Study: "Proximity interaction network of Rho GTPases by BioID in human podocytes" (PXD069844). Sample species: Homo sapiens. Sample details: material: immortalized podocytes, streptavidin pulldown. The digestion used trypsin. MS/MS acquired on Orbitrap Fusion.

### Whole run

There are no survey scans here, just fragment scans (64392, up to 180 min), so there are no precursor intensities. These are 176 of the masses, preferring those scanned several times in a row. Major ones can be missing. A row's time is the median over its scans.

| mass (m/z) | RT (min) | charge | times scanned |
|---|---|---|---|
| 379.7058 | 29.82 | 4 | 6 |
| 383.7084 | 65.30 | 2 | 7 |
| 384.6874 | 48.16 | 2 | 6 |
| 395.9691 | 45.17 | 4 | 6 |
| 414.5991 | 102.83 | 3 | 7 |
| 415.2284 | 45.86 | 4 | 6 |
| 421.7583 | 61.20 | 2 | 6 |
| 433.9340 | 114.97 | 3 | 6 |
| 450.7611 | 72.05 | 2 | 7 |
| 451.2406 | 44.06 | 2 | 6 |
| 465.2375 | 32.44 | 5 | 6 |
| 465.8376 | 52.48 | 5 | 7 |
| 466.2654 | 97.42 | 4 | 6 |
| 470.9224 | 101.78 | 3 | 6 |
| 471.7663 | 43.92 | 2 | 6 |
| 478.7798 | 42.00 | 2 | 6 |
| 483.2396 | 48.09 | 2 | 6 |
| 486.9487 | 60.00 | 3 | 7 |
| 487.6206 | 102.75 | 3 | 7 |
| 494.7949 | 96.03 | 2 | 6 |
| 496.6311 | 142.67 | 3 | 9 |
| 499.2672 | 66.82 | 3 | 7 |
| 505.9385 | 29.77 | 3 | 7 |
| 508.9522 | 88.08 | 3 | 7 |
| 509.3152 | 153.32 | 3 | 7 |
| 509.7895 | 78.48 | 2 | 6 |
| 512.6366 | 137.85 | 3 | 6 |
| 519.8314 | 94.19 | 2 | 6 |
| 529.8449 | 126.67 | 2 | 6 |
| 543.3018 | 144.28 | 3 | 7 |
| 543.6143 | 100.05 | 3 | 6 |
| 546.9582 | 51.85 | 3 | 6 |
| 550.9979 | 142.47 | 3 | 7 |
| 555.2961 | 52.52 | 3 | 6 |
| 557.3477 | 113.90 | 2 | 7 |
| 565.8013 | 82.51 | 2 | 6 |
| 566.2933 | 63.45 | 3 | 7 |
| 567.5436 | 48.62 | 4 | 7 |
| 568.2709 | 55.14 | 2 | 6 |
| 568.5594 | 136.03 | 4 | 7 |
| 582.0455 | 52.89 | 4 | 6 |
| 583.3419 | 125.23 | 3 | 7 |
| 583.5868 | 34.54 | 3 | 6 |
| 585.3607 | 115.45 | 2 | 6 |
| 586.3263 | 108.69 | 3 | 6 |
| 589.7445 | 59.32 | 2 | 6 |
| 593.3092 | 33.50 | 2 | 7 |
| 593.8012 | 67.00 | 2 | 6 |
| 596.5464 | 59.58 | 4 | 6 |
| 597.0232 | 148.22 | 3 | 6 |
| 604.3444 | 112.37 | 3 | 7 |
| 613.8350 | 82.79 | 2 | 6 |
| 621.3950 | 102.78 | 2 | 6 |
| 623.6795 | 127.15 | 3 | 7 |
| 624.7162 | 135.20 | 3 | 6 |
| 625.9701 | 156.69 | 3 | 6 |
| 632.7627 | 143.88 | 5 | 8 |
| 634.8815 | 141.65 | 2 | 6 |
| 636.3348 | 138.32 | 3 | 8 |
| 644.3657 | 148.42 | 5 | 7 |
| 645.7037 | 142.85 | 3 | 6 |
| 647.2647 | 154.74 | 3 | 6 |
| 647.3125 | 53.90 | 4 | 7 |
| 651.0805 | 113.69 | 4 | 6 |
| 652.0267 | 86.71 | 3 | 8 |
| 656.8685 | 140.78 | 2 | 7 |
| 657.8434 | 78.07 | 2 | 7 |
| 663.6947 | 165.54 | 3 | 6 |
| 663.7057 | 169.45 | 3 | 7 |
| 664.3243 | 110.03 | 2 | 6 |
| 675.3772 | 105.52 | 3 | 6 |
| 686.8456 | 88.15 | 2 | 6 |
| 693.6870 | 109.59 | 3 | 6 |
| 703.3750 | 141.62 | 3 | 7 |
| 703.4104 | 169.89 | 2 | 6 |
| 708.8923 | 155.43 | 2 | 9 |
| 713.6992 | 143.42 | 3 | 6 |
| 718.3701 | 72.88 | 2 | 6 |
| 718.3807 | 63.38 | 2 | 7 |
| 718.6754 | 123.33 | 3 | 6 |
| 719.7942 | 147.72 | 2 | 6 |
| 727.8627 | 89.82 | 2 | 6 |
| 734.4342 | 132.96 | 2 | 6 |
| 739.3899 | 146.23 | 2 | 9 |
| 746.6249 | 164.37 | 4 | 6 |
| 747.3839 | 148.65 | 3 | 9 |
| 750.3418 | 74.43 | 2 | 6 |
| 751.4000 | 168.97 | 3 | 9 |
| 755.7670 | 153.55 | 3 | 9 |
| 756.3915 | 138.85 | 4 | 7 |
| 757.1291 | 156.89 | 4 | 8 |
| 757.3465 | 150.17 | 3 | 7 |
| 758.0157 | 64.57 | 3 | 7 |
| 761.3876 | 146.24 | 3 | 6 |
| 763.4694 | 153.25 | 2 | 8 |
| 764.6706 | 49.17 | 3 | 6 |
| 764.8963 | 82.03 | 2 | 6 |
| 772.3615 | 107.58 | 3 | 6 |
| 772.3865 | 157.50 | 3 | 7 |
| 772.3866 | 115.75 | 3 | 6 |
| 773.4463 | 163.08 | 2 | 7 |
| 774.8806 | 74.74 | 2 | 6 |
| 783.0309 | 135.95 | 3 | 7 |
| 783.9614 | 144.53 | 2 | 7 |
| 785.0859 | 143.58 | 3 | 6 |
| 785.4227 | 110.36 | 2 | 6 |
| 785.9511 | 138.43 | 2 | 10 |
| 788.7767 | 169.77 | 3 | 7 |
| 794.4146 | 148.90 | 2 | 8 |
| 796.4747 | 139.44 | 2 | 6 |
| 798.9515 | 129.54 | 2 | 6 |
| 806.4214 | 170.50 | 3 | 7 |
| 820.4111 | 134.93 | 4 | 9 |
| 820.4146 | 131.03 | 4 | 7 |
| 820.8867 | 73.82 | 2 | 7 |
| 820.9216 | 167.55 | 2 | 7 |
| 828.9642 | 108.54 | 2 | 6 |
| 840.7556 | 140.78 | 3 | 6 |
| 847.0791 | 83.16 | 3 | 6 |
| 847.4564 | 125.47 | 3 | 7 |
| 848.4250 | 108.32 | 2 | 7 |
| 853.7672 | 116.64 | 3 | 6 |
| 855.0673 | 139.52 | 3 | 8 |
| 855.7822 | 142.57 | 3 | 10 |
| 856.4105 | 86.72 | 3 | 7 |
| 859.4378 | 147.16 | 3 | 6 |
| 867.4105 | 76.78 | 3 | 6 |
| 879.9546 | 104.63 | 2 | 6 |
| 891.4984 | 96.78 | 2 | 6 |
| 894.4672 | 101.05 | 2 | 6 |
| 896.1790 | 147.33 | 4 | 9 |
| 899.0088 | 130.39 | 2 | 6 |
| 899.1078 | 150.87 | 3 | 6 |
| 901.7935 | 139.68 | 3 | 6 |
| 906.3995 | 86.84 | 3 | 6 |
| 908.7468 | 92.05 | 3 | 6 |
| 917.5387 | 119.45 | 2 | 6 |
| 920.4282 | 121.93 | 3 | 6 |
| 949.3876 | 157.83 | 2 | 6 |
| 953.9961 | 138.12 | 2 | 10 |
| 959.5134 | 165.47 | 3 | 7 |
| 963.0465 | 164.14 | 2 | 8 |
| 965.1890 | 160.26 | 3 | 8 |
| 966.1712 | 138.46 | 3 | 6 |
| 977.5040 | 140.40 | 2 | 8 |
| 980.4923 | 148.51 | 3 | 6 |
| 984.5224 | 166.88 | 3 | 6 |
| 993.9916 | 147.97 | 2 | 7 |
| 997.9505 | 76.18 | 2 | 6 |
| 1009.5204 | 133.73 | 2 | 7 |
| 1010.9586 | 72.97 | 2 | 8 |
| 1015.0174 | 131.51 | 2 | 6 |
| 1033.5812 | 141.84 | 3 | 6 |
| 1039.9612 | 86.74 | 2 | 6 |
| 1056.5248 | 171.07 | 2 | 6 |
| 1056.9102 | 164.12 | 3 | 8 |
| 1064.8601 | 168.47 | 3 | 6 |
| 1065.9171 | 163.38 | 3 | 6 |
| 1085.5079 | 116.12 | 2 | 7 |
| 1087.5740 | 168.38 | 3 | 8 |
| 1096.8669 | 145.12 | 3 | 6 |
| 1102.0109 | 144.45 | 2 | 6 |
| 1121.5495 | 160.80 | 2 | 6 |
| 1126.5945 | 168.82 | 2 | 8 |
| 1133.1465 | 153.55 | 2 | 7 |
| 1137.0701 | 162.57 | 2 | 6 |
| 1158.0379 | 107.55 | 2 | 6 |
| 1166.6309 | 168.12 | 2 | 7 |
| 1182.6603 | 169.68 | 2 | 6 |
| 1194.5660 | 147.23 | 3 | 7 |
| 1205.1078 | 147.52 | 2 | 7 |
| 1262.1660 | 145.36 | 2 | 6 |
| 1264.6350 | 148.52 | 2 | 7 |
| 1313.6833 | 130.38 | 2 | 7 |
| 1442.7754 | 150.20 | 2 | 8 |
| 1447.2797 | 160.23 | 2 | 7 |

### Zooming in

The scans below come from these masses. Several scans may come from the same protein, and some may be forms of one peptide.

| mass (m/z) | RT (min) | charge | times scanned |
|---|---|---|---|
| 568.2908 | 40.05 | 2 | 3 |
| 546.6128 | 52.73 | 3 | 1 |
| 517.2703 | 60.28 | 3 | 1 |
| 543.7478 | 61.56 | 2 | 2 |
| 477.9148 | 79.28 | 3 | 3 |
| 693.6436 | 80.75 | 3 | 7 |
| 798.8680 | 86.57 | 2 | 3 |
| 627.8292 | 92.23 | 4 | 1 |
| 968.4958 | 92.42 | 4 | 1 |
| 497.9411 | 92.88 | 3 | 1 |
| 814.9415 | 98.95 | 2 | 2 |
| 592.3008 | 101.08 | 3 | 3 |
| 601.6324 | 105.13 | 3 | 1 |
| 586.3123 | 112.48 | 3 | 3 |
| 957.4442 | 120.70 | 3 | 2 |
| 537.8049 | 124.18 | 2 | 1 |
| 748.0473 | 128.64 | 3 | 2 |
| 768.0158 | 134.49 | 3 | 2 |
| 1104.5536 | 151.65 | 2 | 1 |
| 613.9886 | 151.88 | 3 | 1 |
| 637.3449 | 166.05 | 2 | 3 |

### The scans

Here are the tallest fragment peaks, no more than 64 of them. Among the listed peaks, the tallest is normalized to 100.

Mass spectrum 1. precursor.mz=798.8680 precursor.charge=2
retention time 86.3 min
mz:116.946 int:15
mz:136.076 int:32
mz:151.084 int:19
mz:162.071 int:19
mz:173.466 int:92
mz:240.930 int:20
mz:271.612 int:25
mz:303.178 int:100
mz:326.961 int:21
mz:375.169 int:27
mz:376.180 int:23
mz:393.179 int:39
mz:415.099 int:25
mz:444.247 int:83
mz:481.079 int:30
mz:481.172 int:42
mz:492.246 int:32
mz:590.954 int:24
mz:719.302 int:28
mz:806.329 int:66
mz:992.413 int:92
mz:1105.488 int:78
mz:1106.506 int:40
Proposed peptide: YTQVLWSGS[Formyl]EDQR
Assignment confidence: 80%
From: Integrin alpha-3 (ITGA3, P26006), if the peptide is right
Interpreted peaks:
y2+ 303.178
y6+ 719.302
y7+ 806.329
y8+ 992.413
y9+ 1105.488
b3+ 393.179
b4+ 492.246
b3-H2O+ 375.169
imm Y 136.076

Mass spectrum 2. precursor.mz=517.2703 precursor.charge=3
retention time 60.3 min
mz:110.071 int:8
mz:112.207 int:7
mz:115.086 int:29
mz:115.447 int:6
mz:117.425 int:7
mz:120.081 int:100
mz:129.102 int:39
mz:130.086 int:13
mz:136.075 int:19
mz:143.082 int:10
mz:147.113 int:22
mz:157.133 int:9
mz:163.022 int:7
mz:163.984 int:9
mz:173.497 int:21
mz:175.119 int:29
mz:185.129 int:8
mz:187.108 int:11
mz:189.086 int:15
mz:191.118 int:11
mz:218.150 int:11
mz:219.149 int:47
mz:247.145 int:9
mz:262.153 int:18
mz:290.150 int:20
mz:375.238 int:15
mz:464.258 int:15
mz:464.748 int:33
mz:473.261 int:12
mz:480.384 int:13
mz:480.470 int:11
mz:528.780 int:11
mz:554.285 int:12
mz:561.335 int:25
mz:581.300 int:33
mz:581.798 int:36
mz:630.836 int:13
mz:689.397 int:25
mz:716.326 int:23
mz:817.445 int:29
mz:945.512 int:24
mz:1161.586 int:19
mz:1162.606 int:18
Proposed peptide: AAFVSEQQQK[Carboxymethyl]LSR
Assignment confidence: 75%
From: Integrin alpha-3 (ITGA3, P26006), if the peptide is right
Interpreted peaks:
y1+ 175.119
y2+ 262.153
y3+ 375.238
y4+ 561.335
y5+ 689.397
y6+ 817.445
y7+ 945.512
y7++ 473.261
y9+ 1161.586
y9++ 581.300
y10++ 630.836
b2+ 143.082
b3+ 290.150
y7-H2O++ 464.258
y7-NH3++ 464.748
y8-H2O++ 528.780
b7-NH3+ 716.326
a2+ 115.086
int. VS 187.108
int. FV-CO 219.149
int. FV 247.145
imm F 120.081
y9++ isotope 581.798

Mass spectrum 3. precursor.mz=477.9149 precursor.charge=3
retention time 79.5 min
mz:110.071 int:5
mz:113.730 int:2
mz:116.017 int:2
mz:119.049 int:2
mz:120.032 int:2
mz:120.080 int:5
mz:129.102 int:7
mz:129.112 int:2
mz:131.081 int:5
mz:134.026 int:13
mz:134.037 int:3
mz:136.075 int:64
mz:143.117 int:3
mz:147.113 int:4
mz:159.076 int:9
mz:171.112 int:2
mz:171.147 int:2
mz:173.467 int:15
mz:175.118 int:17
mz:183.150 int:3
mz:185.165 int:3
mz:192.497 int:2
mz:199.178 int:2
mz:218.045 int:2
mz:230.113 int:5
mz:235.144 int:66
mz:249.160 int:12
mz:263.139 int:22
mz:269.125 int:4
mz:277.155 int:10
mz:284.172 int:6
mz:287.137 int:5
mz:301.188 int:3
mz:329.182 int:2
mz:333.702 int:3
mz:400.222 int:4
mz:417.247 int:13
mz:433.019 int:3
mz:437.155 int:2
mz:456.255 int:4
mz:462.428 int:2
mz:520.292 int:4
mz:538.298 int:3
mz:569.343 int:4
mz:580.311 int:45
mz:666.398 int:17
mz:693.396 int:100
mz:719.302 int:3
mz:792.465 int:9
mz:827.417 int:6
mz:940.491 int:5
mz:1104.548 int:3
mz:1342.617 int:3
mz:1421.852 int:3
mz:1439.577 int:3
Proposed peptide: TGAVYLC[Carboxymethyl]PLTAHK
Assignment confidence: 99%
From: Integrin alpha-3 (ITGA3, P26006)
Interpreted peaks:
y1+ 147.113
y2+ 284.172
y4+ 456.255
y5+ 569.343
y6+ 666.398
y6++ 333.702
y8+ 940.491
b2+ 159.076
b3+ 230.113
b4+ 329.182
y1-H2O+ 129.102
a2+ 131.081
a4+ 301.188
imm H 110.071
imm Y 136.075

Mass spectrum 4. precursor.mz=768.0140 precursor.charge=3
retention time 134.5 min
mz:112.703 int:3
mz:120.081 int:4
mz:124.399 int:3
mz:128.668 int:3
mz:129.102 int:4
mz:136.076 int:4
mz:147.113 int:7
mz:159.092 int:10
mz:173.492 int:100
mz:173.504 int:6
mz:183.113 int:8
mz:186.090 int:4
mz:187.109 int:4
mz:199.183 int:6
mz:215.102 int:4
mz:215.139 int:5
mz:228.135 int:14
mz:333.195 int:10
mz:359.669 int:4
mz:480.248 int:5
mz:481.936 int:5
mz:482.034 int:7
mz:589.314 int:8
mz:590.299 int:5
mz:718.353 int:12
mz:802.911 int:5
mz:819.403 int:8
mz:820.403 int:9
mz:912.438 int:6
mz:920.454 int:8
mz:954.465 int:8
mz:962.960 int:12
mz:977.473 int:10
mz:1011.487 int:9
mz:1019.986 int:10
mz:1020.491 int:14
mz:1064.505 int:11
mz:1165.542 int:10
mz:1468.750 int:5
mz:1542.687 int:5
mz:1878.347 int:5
Proposed peptide: unknown

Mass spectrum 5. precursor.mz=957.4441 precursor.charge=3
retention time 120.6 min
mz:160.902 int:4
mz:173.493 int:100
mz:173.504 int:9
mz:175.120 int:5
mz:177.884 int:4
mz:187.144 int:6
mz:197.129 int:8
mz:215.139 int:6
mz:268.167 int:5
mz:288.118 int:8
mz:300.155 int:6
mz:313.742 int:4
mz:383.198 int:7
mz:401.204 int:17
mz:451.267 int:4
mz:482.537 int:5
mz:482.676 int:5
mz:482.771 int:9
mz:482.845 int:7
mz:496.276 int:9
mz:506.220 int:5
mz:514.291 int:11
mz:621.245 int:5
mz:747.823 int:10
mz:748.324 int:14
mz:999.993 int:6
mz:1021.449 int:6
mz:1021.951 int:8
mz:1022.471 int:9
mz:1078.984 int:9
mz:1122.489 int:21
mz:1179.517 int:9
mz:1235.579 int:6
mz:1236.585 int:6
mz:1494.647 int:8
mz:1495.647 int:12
Proposed peptide: ITADLLSN[Deamidated]GIDVYPQKEFDEDSEDR
Assignment confidence: 70%
Other candidates: ITADLLSNGIDVYPQ[Deamidated]KEFDEDSEDR - 15%
From: Septin-9 (SEPTIN9, Q9UHD8)
Interpreted peaks (first sequence):
y1+ 175.120
y4+ 506.220
y5+ 621.245
y12+ 1494.647
y12++ 747.823
y17++ 1021.449
y18++ 1078.984
y19++ 1122.489
y21++ 1235.579
b2+ 215.139
b4+ 401.204
b5+ 514.291
b2-H2O+ 197.129
b3-H2O+ 268.167
b4-H2O+ 383.198
b5-H2O+ 496.276
a2+ 187.144
int. TAD 288.118
int. ADL 300.155
y12++ isotope 748.324
y17++ isotope 1021.951
y12+ isotope 1495.647

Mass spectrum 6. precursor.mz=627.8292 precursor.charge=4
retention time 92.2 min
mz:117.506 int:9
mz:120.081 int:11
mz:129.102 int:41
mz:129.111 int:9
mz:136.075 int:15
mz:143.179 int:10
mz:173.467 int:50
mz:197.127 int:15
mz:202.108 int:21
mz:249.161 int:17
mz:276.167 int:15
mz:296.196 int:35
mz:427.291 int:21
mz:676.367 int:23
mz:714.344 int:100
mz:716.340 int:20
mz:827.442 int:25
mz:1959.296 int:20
Proposed peptide: unidentified

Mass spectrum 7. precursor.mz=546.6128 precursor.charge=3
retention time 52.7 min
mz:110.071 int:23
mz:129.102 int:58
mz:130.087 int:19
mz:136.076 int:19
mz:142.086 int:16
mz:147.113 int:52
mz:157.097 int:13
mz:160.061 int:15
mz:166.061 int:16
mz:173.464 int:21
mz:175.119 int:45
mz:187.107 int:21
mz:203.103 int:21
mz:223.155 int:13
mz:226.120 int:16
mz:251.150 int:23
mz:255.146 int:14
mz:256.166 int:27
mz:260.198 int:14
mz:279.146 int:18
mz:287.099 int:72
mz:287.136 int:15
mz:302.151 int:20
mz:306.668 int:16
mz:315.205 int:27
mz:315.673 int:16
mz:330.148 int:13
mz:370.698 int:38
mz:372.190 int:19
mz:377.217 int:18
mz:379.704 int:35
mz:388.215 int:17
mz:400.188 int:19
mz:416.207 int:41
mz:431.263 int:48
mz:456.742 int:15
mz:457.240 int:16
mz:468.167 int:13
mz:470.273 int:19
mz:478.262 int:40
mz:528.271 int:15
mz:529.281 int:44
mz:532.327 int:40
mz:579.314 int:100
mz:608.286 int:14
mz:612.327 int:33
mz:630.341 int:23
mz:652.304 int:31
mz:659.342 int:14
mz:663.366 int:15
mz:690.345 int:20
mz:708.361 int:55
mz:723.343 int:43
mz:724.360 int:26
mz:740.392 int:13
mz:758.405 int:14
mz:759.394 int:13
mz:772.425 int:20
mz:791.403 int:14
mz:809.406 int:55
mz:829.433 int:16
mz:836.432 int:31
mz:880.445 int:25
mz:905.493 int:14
Proposed peptide: [Formyl]-HIHITQATETTTTR
Assignment confidence: 90%
From: Clathrin interactor 1 (CLINT1, Q14677)
Interpreted peaks:
y1+ 175.119
y3+ 377.217
y4+ 478.262
y5+ 579.314
y6+ 708.361
y7+ 809.406
y8+ 880.445
b1+ 166.061
b2+ 279.146
b3+ 416.207
b4+ 529.281
b5+ 630.341
b5++ 315.673
b6+ 758.405
b6++ 379.704
b7+ 829.433
y6-H2O+ 690.345
y7-H2O+ 791.403
b5-H2O+ 612.327
b5-H2O++ 306.668
b6-H2O+ 740.392
b6-H2O++ 370.698
b8-H2O++ 456.742
b8-NH3++ 457.240
b13-H2O++ 723.343
a2+ 251.150
a3+ 388.215
int. TT 203.103
imm H 110.071

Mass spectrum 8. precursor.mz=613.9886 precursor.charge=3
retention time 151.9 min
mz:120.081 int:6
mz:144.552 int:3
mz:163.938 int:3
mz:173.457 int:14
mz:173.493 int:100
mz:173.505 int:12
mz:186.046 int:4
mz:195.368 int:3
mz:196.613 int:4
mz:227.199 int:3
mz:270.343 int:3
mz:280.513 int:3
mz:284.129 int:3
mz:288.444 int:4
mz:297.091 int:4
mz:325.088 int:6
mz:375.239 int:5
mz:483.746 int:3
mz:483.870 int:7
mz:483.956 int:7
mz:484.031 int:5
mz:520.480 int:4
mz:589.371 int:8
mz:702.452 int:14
Proposed peptide: C[Carboxymethyl]YILSTADNVLTLSLR
Assignment confidence: 90%
From: Protein RRP5 homolog (PDCD11, Q14690)
Interpreted peaks:
y3+ 375.239
y5+ 589.371
y6+ 702.452
b2+ 325.088
a2+ 297.091

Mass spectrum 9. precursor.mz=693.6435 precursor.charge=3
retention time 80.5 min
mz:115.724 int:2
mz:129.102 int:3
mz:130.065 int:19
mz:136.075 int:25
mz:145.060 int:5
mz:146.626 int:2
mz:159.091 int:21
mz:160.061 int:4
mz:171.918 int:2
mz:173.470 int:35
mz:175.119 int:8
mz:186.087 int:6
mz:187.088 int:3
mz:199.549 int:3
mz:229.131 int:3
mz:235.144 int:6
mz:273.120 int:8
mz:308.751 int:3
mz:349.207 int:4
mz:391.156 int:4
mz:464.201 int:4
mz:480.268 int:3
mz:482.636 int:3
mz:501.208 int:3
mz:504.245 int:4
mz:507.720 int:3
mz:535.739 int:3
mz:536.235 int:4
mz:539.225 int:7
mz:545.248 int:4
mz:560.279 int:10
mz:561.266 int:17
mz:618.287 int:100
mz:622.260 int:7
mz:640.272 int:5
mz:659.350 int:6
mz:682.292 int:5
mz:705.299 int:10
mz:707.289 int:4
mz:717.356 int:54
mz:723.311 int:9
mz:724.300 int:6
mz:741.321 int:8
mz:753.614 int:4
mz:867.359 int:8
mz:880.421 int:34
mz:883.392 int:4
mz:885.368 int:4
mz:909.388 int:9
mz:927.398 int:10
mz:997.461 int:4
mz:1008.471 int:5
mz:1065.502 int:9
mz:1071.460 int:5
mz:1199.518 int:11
Proposed peptide: none found

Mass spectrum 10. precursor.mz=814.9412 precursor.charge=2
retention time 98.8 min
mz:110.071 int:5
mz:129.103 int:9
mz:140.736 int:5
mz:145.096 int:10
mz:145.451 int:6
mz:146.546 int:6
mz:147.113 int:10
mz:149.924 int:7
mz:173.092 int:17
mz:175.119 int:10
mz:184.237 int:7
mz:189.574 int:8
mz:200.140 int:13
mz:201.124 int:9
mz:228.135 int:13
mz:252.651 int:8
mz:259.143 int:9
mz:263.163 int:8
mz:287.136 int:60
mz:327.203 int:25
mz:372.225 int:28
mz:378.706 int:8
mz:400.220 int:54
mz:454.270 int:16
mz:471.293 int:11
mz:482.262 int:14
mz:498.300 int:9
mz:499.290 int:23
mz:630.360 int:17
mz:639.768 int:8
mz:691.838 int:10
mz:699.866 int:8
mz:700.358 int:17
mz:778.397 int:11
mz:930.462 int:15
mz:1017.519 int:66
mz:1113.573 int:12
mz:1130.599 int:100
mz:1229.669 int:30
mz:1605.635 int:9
Proposed peptide: TANLVISNWNQQIK
Assignment confidence: 99%
From: Nostrin (NOSTRIN, Q8IVI9)
Interpreted peaks:
y1+ 147.113
y5+ 630.360
y8+ 1017.519
y9+ 1130.599
y10+ 1229.669
b2+ 173.092
b3+ 287.136
b4+ 400.220
b5+ 499.290
b10+ 1113.573
y1-H2O+ 129.103
b5-NH3+ 482.262
a2+ 145.096
a3+ 259.143
a4+ 372.225
a5+ 471.293
int. NL-CO 200.140
int. IS 201.124
int. NL 228.135
int. NLV 327.203

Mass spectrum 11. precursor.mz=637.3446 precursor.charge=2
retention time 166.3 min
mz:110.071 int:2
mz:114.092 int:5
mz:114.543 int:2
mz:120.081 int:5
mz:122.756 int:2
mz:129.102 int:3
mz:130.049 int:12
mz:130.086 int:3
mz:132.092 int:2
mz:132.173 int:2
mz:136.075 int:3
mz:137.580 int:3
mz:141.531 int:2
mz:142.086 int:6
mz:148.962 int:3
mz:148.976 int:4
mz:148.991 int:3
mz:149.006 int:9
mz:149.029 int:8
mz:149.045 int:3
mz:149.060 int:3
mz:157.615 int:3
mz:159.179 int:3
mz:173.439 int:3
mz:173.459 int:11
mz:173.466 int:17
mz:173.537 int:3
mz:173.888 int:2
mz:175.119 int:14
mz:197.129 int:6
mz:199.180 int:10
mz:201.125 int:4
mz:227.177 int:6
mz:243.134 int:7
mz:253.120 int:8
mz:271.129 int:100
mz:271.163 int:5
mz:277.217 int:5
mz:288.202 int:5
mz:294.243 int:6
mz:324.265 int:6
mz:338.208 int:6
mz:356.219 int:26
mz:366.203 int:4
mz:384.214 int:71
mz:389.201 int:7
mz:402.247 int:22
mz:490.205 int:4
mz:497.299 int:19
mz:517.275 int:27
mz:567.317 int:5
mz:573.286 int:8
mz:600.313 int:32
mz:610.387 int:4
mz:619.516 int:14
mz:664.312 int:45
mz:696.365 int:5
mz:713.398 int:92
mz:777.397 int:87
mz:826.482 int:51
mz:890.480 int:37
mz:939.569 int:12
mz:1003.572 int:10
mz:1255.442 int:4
Proposed peptide: [Formyl]-LELLLM[Oxidation]DNLR
Assignment confidence: 85%
From: Integrin alpha-3 (ITGA3, P26006)
Interpreted peaks:
y1+ 175.119
y2+ 288.202
y3+ 402.247
y4+ 517.275
y5+ 664.312
y6+ 777.397
y6++ 389.201
y7+ 890.480
y8+ 1003.572
b1+ 142.086
b2+ 271.129
b3+ 384.214
b4+ 497.299
b5+ 610.387
y5-CH4SO+ 600.313
y6-CH4SO+ 713.398
y7-CH4SO+ 826.482
y8-CH4SO+ 939.569
b2-H2O+ 253.120
b3-H2O+ 366.203
a1+ 114.092
a2+ 243.134
a3+ 356.219
int. LL-CO 199.180
int. LL 227.177

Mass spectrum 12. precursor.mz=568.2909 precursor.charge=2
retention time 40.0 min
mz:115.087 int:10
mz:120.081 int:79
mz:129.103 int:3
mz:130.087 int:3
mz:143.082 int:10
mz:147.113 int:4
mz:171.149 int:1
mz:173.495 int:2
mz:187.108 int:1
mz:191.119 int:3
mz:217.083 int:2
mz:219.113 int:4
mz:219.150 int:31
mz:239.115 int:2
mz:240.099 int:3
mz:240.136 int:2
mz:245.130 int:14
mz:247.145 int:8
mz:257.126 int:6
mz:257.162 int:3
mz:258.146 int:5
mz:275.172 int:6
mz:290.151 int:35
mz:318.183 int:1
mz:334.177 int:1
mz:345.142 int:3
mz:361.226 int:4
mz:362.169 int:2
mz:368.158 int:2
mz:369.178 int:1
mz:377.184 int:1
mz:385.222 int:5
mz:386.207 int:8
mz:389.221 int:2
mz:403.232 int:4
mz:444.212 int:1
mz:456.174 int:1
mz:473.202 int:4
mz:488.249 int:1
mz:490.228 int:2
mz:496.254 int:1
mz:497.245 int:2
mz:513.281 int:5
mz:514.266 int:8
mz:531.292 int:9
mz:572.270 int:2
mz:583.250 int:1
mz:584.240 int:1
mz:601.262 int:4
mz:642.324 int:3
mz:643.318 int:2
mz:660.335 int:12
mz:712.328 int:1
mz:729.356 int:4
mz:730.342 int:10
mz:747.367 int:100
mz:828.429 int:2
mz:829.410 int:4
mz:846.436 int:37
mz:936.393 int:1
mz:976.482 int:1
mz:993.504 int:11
Proposed peptide: AAFVSEQQQK
Assignment confidence: 99%
From: Integrin alpha-3 (ITGA3, P26006)
Interpreted peaks:
y1+ 147.113
y2+ 275.172
y3+ 403.232
y4+ 531.292
y5+ 660.335
y6+ 747.367
y7+ 846.436
y8+ 993.504
b2+ 143.082
b3+ 290.151
b4+ 389.221
y1-H2O+ 129.103
y1-NH3+ 130.087
y2-H2O+ 257.162
y2-NH3+ 258.146
y3-H2O+ 385.222
y3-NH3+ 386.207
y4-H2O+ 513.281
y4-NH3+ 514.266
y5-H2O+ 642.324
y6-H2O+ 729.356
y6-NH3+ 730.342
y7-H2O+ 828.429
y7-NH3+ 829.410
y8-NH3+ 976.482
y8-H2O++ 488.249
a2+ 115.087
a4+ 361.226
int. VS 187.108
int. AF-CO 191.119
int. SE 217.083
int. AF 219.113
int. FV-CO 219.150
int. FV 247.145
int. QQ 257.126
int. AFV 318.183
int. FVS 334.177
int. SEQ 345.142
int. VSEQ 444.212
int. SEQQ 473.202
imm F 120.081

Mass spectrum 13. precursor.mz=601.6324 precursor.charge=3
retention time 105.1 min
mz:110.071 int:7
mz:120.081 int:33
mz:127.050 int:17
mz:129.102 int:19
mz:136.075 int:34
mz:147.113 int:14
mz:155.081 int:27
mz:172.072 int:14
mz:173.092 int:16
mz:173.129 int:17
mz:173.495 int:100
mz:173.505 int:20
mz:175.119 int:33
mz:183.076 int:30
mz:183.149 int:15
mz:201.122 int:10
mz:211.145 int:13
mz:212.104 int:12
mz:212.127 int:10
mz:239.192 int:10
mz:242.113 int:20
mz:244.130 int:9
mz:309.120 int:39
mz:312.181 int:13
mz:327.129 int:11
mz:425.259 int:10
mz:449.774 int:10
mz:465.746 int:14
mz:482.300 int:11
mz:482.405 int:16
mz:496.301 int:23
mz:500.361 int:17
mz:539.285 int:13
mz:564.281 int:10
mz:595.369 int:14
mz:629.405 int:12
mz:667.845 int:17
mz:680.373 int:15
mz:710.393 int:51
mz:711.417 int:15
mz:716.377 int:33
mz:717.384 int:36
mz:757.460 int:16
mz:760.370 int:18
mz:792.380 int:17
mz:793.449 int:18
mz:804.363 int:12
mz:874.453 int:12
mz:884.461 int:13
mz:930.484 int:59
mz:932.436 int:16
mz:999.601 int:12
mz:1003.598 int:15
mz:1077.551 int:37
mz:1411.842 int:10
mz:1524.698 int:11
Proposed peptide: EAGNPGSLFGYS[Formyl]VALHR
Assignment confidence: 90%
From: Integrin alpha-3 (ITGA3, P26006)
Interpreted peaks:
y1+ 175.119
y2+ 312.181
y3+ 425.259
y4+ 496.301
y5+ 595.369
y6+ 710.393
y8+ 930.484
y8++ 465.746
y9+ 1077.551
y9++ 539.285
y12++ 667.845
y13++ 716.377
b2-H2O+ 183.076
a2+ 173.092
int. PGS 242.113
imm H 110.071
imm F 120.081
imm Y 136.075

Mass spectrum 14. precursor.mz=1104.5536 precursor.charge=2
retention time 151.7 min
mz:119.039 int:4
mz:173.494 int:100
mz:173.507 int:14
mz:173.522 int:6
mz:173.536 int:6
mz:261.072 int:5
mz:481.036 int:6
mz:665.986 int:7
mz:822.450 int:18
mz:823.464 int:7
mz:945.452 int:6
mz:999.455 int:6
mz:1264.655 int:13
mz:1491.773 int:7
Proposed peptide: LSC[Carboxymethyl]QNLGAVLDDVPVQGFFK
Assignment confidence: 60%
From: Protein RRP5 homolog (PDCD11, Q14690), if the peptide is right
Interpreted peaks:
y7+ 822.450
y11+ 1264.655
y14+ 1491.773

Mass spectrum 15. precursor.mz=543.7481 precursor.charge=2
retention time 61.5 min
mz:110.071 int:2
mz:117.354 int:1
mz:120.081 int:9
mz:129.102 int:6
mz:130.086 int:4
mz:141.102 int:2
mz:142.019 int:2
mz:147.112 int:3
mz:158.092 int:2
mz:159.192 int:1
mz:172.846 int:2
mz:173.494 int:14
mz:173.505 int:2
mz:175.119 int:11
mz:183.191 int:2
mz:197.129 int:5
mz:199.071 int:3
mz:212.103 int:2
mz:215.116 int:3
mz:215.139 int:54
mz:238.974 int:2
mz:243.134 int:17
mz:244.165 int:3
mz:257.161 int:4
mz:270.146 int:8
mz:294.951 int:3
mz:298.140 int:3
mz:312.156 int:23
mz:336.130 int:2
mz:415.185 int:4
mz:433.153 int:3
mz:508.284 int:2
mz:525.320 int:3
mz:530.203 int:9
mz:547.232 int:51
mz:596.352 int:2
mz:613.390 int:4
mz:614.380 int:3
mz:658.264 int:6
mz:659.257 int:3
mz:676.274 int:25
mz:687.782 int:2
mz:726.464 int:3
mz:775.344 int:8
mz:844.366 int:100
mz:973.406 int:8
Proposed peptide: LES[Dehydrated]DPVC[Carboxymethyl]QR
Assignment confidence: 90%
From: Rho guanine nucleotide exchange factor 5 (ARHGEF5, Q12774)
Interpreted peaks:
y1+ 175.119
y6+ 775.344
y7+ 844.366
y8+ 973.406
b2+ 243.134
b3+ 312.156
y1-NH3+ 158.092
a2+ 215.139
int. PV 197.129
int. ES[Dehydrated] 199.071

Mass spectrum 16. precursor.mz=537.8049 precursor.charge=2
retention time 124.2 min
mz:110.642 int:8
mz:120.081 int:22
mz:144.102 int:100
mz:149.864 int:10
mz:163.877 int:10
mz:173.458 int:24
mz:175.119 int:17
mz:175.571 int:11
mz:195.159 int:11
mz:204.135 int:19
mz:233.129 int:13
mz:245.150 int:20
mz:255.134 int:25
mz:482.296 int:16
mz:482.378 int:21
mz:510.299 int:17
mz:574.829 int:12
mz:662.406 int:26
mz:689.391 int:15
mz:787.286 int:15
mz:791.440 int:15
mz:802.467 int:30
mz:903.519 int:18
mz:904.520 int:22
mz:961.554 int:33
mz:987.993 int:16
Proposed peptide: unknown

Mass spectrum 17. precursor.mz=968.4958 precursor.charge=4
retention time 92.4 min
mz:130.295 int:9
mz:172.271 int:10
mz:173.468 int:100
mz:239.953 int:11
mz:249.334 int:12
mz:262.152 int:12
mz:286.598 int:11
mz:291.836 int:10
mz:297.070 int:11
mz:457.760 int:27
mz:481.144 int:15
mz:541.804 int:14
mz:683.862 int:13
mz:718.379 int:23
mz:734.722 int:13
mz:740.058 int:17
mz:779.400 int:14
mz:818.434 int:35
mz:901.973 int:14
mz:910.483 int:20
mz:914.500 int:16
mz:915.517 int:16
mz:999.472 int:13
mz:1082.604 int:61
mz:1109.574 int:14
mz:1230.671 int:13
Proposed peptide: RVEIQM[Oxidation]PKPAEAPTAPSPAQTLENSEPAPVSQLQSR
Assignment confidence: 60%
From: Septin-9 (SEPTIN9, Q9UHD8), if the peptide is right
Interpreted peaks:
y2+ 262.152
y6+ 718.379
y8+ 914.500
y8++ 457.760
y10+ 1082.604
y10++ 541.804
b12++ 683.862
b15++ 818.434
b17++ 910.483
y21-H2O++ 1109.574
b17-NH3++ 901.973

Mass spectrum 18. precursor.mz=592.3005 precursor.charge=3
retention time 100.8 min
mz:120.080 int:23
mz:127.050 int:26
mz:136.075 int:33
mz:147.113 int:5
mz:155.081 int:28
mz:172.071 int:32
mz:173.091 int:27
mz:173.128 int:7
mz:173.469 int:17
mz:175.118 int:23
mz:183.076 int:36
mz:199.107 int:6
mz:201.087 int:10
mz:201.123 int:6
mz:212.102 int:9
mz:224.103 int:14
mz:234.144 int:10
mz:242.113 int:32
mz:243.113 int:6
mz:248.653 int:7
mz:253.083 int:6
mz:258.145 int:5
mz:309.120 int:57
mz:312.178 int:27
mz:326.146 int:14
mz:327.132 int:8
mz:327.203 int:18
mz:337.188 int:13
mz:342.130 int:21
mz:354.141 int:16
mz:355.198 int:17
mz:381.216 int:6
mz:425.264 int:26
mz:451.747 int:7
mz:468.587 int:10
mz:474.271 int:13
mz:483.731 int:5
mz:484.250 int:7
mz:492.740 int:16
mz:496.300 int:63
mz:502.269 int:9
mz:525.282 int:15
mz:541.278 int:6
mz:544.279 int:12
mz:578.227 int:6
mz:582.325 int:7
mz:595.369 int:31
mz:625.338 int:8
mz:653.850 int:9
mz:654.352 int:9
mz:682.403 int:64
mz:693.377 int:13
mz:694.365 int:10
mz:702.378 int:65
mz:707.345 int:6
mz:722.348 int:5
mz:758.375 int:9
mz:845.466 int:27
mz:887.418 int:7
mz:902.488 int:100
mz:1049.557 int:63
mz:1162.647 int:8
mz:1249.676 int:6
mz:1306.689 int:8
Against scan 13, the neutral mass is about 28.00 Da lighter. The peaks in common include that scan's y1+, y2+, y3+, y4+ and y5+. Shifted by that mass, divided by the ion's charge: scan 13's y6+ to 682.403, y8+ to 902.488, y8++ to 451.747, y9+ to 1049.557, y9++ to 525.282.
Proposed peptide: EAGNPGSLFGYSVALHR
Assignment confidence: 99%
From: Integrin alpha-3 (ITGA3, P26006)
Interpreted peaks:
y1+ 175.118
y2+ 312.178
y3+ 425.264
y4+ 496.300
y4++ 248.653
y5+ 595.369
y6+ 682.403
y7+ 845.466
y8+ 902.488
y8++ 451.747
y9+ 1049.557
y9++ 525.282
y10+ 1162.647
y11+ 1249.676
y11++ 625.338
y12+ 1306.689
y12++ 653.850
y13++ 702.378
b2+ 201.087
y13-H2O++ 693.377
b2-H2O+ 183.076
b4-H2O+ 354.141
a2+ 173.091
int. PG 155.081
int. GN 172.071
int. SL-CO 173.128
int. SL 201.123
int. NP 212.102
int. PGS-H2O 224.103
int. PGS 242.113
int. GSL 258.145
int. GNPG 326.146
int. PGSL 355.198
int. PGSLF 502.269
imm F 120.080
imm Y 136.075
y12++ isotope 654.352

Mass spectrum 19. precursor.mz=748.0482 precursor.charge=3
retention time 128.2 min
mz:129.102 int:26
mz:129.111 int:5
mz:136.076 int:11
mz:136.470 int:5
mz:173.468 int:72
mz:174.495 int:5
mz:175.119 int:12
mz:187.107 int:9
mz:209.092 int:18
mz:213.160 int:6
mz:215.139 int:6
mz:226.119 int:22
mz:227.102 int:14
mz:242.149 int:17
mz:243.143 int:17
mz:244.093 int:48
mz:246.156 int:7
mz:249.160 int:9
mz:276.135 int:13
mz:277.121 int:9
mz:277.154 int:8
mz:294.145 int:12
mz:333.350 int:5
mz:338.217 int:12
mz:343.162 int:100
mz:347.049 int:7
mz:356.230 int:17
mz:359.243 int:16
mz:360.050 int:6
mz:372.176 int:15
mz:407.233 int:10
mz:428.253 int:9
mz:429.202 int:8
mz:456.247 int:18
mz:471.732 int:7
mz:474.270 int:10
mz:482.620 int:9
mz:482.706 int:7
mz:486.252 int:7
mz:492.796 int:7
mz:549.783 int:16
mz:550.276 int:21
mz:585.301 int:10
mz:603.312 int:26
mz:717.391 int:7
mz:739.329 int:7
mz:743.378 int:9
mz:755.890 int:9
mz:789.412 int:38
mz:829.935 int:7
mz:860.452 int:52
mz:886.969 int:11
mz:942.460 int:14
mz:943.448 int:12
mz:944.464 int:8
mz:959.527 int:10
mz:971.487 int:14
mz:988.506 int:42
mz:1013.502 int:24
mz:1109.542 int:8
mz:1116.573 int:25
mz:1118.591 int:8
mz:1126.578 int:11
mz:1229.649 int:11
Proposed peptide: NKLNDLEDALQQAK[Carboxymethyl]EDLAR
Assignment confidence: 75%
From: Keratin, type II cytoskeletal 1 (KRT1, P04264) (or a close relative), a common contaminant, if the peptide is right
Interpreted peaks:
y1+ 175.119
y2+ 246.156
y3+ 359.243
y4+ 474.270
y5+ 603.312
y6+ 789.412
y7+ 860.452
y8+ 988.506
y9+ 1116.573
y10+ 1229.649
b2+ 243.143
b3+ 356.230
b5+ 585.301
b8+ 942.460
b8++ 471.732
b9+ 1013.502
b10+ 1126.578
y8-NH3+ 971.487
y8-NH3++ 486.252
y9-H2O++ 549.783
y9-NH3++ 550.276
b2-NH3+ 226.119
b3-H2O+ 338.217
b10-NH3+ 1109.542
int. LQ 242.149
int. LND 343.162
int. LEDA 429.202
int. LNDL 456.247

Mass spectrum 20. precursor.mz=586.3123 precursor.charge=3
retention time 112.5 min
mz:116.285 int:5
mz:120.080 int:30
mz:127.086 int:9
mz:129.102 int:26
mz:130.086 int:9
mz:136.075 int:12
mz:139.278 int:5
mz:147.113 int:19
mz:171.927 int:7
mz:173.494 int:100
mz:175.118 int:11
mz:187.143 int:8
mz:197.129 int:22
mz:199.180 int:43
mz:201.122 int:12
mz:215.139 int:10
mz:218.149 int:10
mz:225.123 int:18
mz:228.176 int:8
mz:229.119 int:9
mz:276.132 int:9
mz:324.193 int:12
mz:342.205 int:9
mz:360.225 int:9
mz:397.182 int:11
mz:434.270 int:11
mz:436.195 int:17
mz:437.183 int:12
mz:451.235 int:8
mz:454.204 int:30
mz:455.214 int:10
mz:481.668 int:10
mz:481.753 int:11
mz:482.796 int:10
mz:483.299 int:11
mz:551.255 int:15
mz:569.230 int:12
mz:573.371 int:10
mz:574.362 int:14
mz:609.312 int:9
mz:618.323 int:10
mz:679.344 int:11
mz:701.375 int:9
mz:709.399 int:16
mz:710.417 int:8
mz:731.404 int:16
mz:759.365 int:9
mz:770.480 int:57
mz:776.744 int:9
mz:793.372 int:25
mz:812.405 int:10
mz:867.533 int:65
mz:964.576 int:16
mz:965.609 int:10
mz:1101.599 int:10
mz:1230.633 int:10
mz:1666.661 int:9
Proposed peptide: [Gln->pyro-Glu]-QLDPGGGQGPPPVTLAAAK
Assignment confidence: 99%
From: Integrin alpha-3 (ITGA3, P26006)
Interpreted peaks:
y1+ 147.113
y2+ 218.149
y4+ 360.225
y6+ 574.362
y8+ 770.480
y9+ 867.533
y9++ 434.270
y10+ 964.576
y10++ 482.796
y16++ 709.399
b2+ 225.123
b6+ 551.255
y1-H2O+ 129.102
y1-NH3+ 130.086
y2-NH3+ 201.122
a2+ 197.129
int. PGGGQ 397.182
int. PGGGQG 454.204
y10++ isotope 483.299

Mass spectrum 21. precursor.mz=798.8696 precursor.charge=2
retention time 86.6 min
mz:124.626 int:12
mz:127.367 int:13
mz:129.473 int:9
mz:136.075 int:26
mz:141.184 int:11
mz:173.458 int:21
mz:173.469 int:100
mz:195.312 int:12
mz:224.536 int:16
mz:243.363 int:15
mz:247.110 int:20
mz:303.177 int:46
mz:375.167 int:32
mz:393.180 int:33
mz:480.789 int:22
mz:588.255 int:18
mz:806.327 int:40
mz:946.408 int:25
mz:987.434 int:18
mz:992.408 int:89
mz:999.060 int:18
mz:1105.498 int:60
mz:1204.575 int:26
Proposed peptide: YTQVLWS[Formyl]GSEDQR
Assignment confidence: 20%
Other candidates: YTQVLWSGS[Formyl]EDQR - 20%
From: Integrin alpha-3 (ITGA3, P26006), if the peptide is right
Interpreted peaks (first sequence):
y2+ 303.177
y7+ 806.327
y8+ 992.408
y9+ 1105.498
y10+ 1204.575
b3+ 393.180
b2-H2O+ 247.110
b3-H2O+ 375.167
imm Y 136.075

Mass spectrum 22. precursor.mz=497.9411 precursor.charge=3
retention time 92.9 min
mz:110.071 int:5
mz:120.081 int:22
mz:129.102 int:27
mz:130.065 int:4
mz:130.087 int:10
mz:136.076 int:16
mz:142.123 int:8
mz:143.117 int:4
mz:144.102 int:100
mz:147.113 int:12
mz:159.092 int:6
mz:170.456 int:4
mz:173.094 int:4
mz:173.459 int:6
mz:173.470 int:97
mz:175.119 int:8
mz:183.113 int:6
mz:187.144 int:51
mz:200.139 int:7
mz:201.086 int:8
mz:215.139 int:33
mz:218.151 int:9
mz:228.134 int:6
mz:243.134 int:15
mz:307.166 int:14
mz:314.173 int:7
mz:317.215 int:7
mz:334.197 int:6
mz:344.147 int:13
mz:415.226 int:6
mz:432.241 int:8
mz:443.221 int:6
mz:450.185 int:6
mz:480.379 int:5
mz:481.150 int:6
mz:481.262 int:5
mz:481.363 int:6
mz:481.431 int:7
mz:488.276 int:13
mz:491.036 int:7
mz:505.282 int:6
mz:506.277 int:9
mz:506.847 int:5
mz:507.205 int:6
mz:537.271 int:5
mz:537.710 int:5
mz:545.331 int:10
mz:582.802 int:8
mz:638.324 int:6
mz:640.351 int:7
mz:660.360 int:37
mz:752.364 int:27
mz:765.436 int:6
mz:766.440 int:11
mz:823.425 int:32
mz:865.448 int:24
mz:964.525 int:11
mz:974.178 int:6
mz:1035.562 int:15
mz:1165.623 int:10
Proposed peptide: ITLEAVLNTTC[Carboxymethyl]KK
Assignment confidence: 99%
From: Zinc finger CCHC domain-containing protein 17 (ZCCHC17, Q9NP64)
Interpreted peaks:
y1+ 147.113
y4+ 537.271
y5+ 638.324
y6+ 752.364
y7+ 865.448
y8+ 964.525
y9+ 1035.562
y10++ 582.802
b2+ 215.139
y1-H2O+ 129.102
y1-NH3+ 130.087
a2+ 187.144
int. LEA 314.173

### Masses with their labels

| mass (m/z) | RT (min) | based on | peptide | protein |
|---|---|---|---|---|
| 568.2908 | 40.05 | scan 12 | AAFVSEQQQK | ITGA3 |
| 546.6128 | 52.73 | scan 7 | [Formyl]-HIHITQATETTTTR | CLINT1 |
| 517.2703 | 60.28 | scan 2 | AAFVSEQQQK[Carboxymethyl]LSR (uncertain) | ITGA3, if the peptide is right |
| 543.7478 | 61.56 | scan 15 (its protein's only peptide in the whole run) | LES[Dehydrated]DPVC[Carboxymethyl]QR | ARHGEF5 (rests on one peptide) |
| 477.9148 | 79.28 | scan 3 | TGAVYLC[Carboxymethyl]PLTAHK | ITGA3 |
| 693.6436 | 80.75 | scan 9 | unknown | - |
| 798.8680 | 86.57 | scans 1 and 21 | YTQVLWSGS[Formyl]EDQR (uncertain) | ITGA3, if the peptide is right |
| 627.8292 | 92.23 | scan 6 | unknown | - |
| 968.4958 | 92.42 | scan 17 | RVEIQM[Oxidation]PKPAEAPTAPSPAQTLENSEPAPVSQLQSR (uncertain) | SEPTIN9, if the peptide is right |
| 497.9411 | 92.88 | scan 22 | ITLEAVLNTTC[Carboxymethyl]KK | ZCCHC17 |
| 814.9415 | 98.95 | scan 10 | TANLVISNWNQQIK | NOSTRIN |
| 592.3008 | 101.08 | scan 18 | EAGNPGSLFGYSVALHR | ITGA3 |
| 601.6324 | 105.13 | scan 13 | EAGNPGSLFGYS[Formyl]VALHR | ITGA3 |
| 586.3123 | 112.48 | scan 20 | [Gln->pyro-Glu]-QLDPGGGQGPPPVTLAAAK | ITGA3 |
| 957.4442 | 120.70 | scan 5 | ITADLLSN[Deamidated]GIDVYPQKEFDEDSEDR (site uncertain) | SEPTIN9 |
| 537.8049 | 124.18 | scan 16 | unknown | - |
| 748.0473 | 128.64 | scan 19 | NKLNDLEDALQQAK[Carboxymethyl]EDLAR (uncertain) | KRT1 (or a close relative), a contaminant, if the peptide is right |
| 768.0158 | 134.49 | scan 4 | unknown | - |
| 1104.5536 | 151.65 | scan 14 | LSC[Carboxymethyl]QNLGAVLDDVPVQGFFK (uncertain) | PDCD11, if the peptide is right |
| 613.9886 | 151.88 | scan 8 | C[Carboxymethyl]YILSTADNVLTLSLR | PDCD11 |
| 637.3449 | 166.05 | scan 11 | [Formyl]-LELLLM[Oxidation]DNLR | ITGA3 |

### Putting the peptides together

- Scans 3, 11, 12, 13, 18 and 20: 5 peptides of Integrin alpha-3 (ITGA3, P26006). These scans cover residues 44-60, 88-100, 553-562, 629-638 and 876-894 of its 1051 residues. Scans 1, 2 and 21 may belong here too.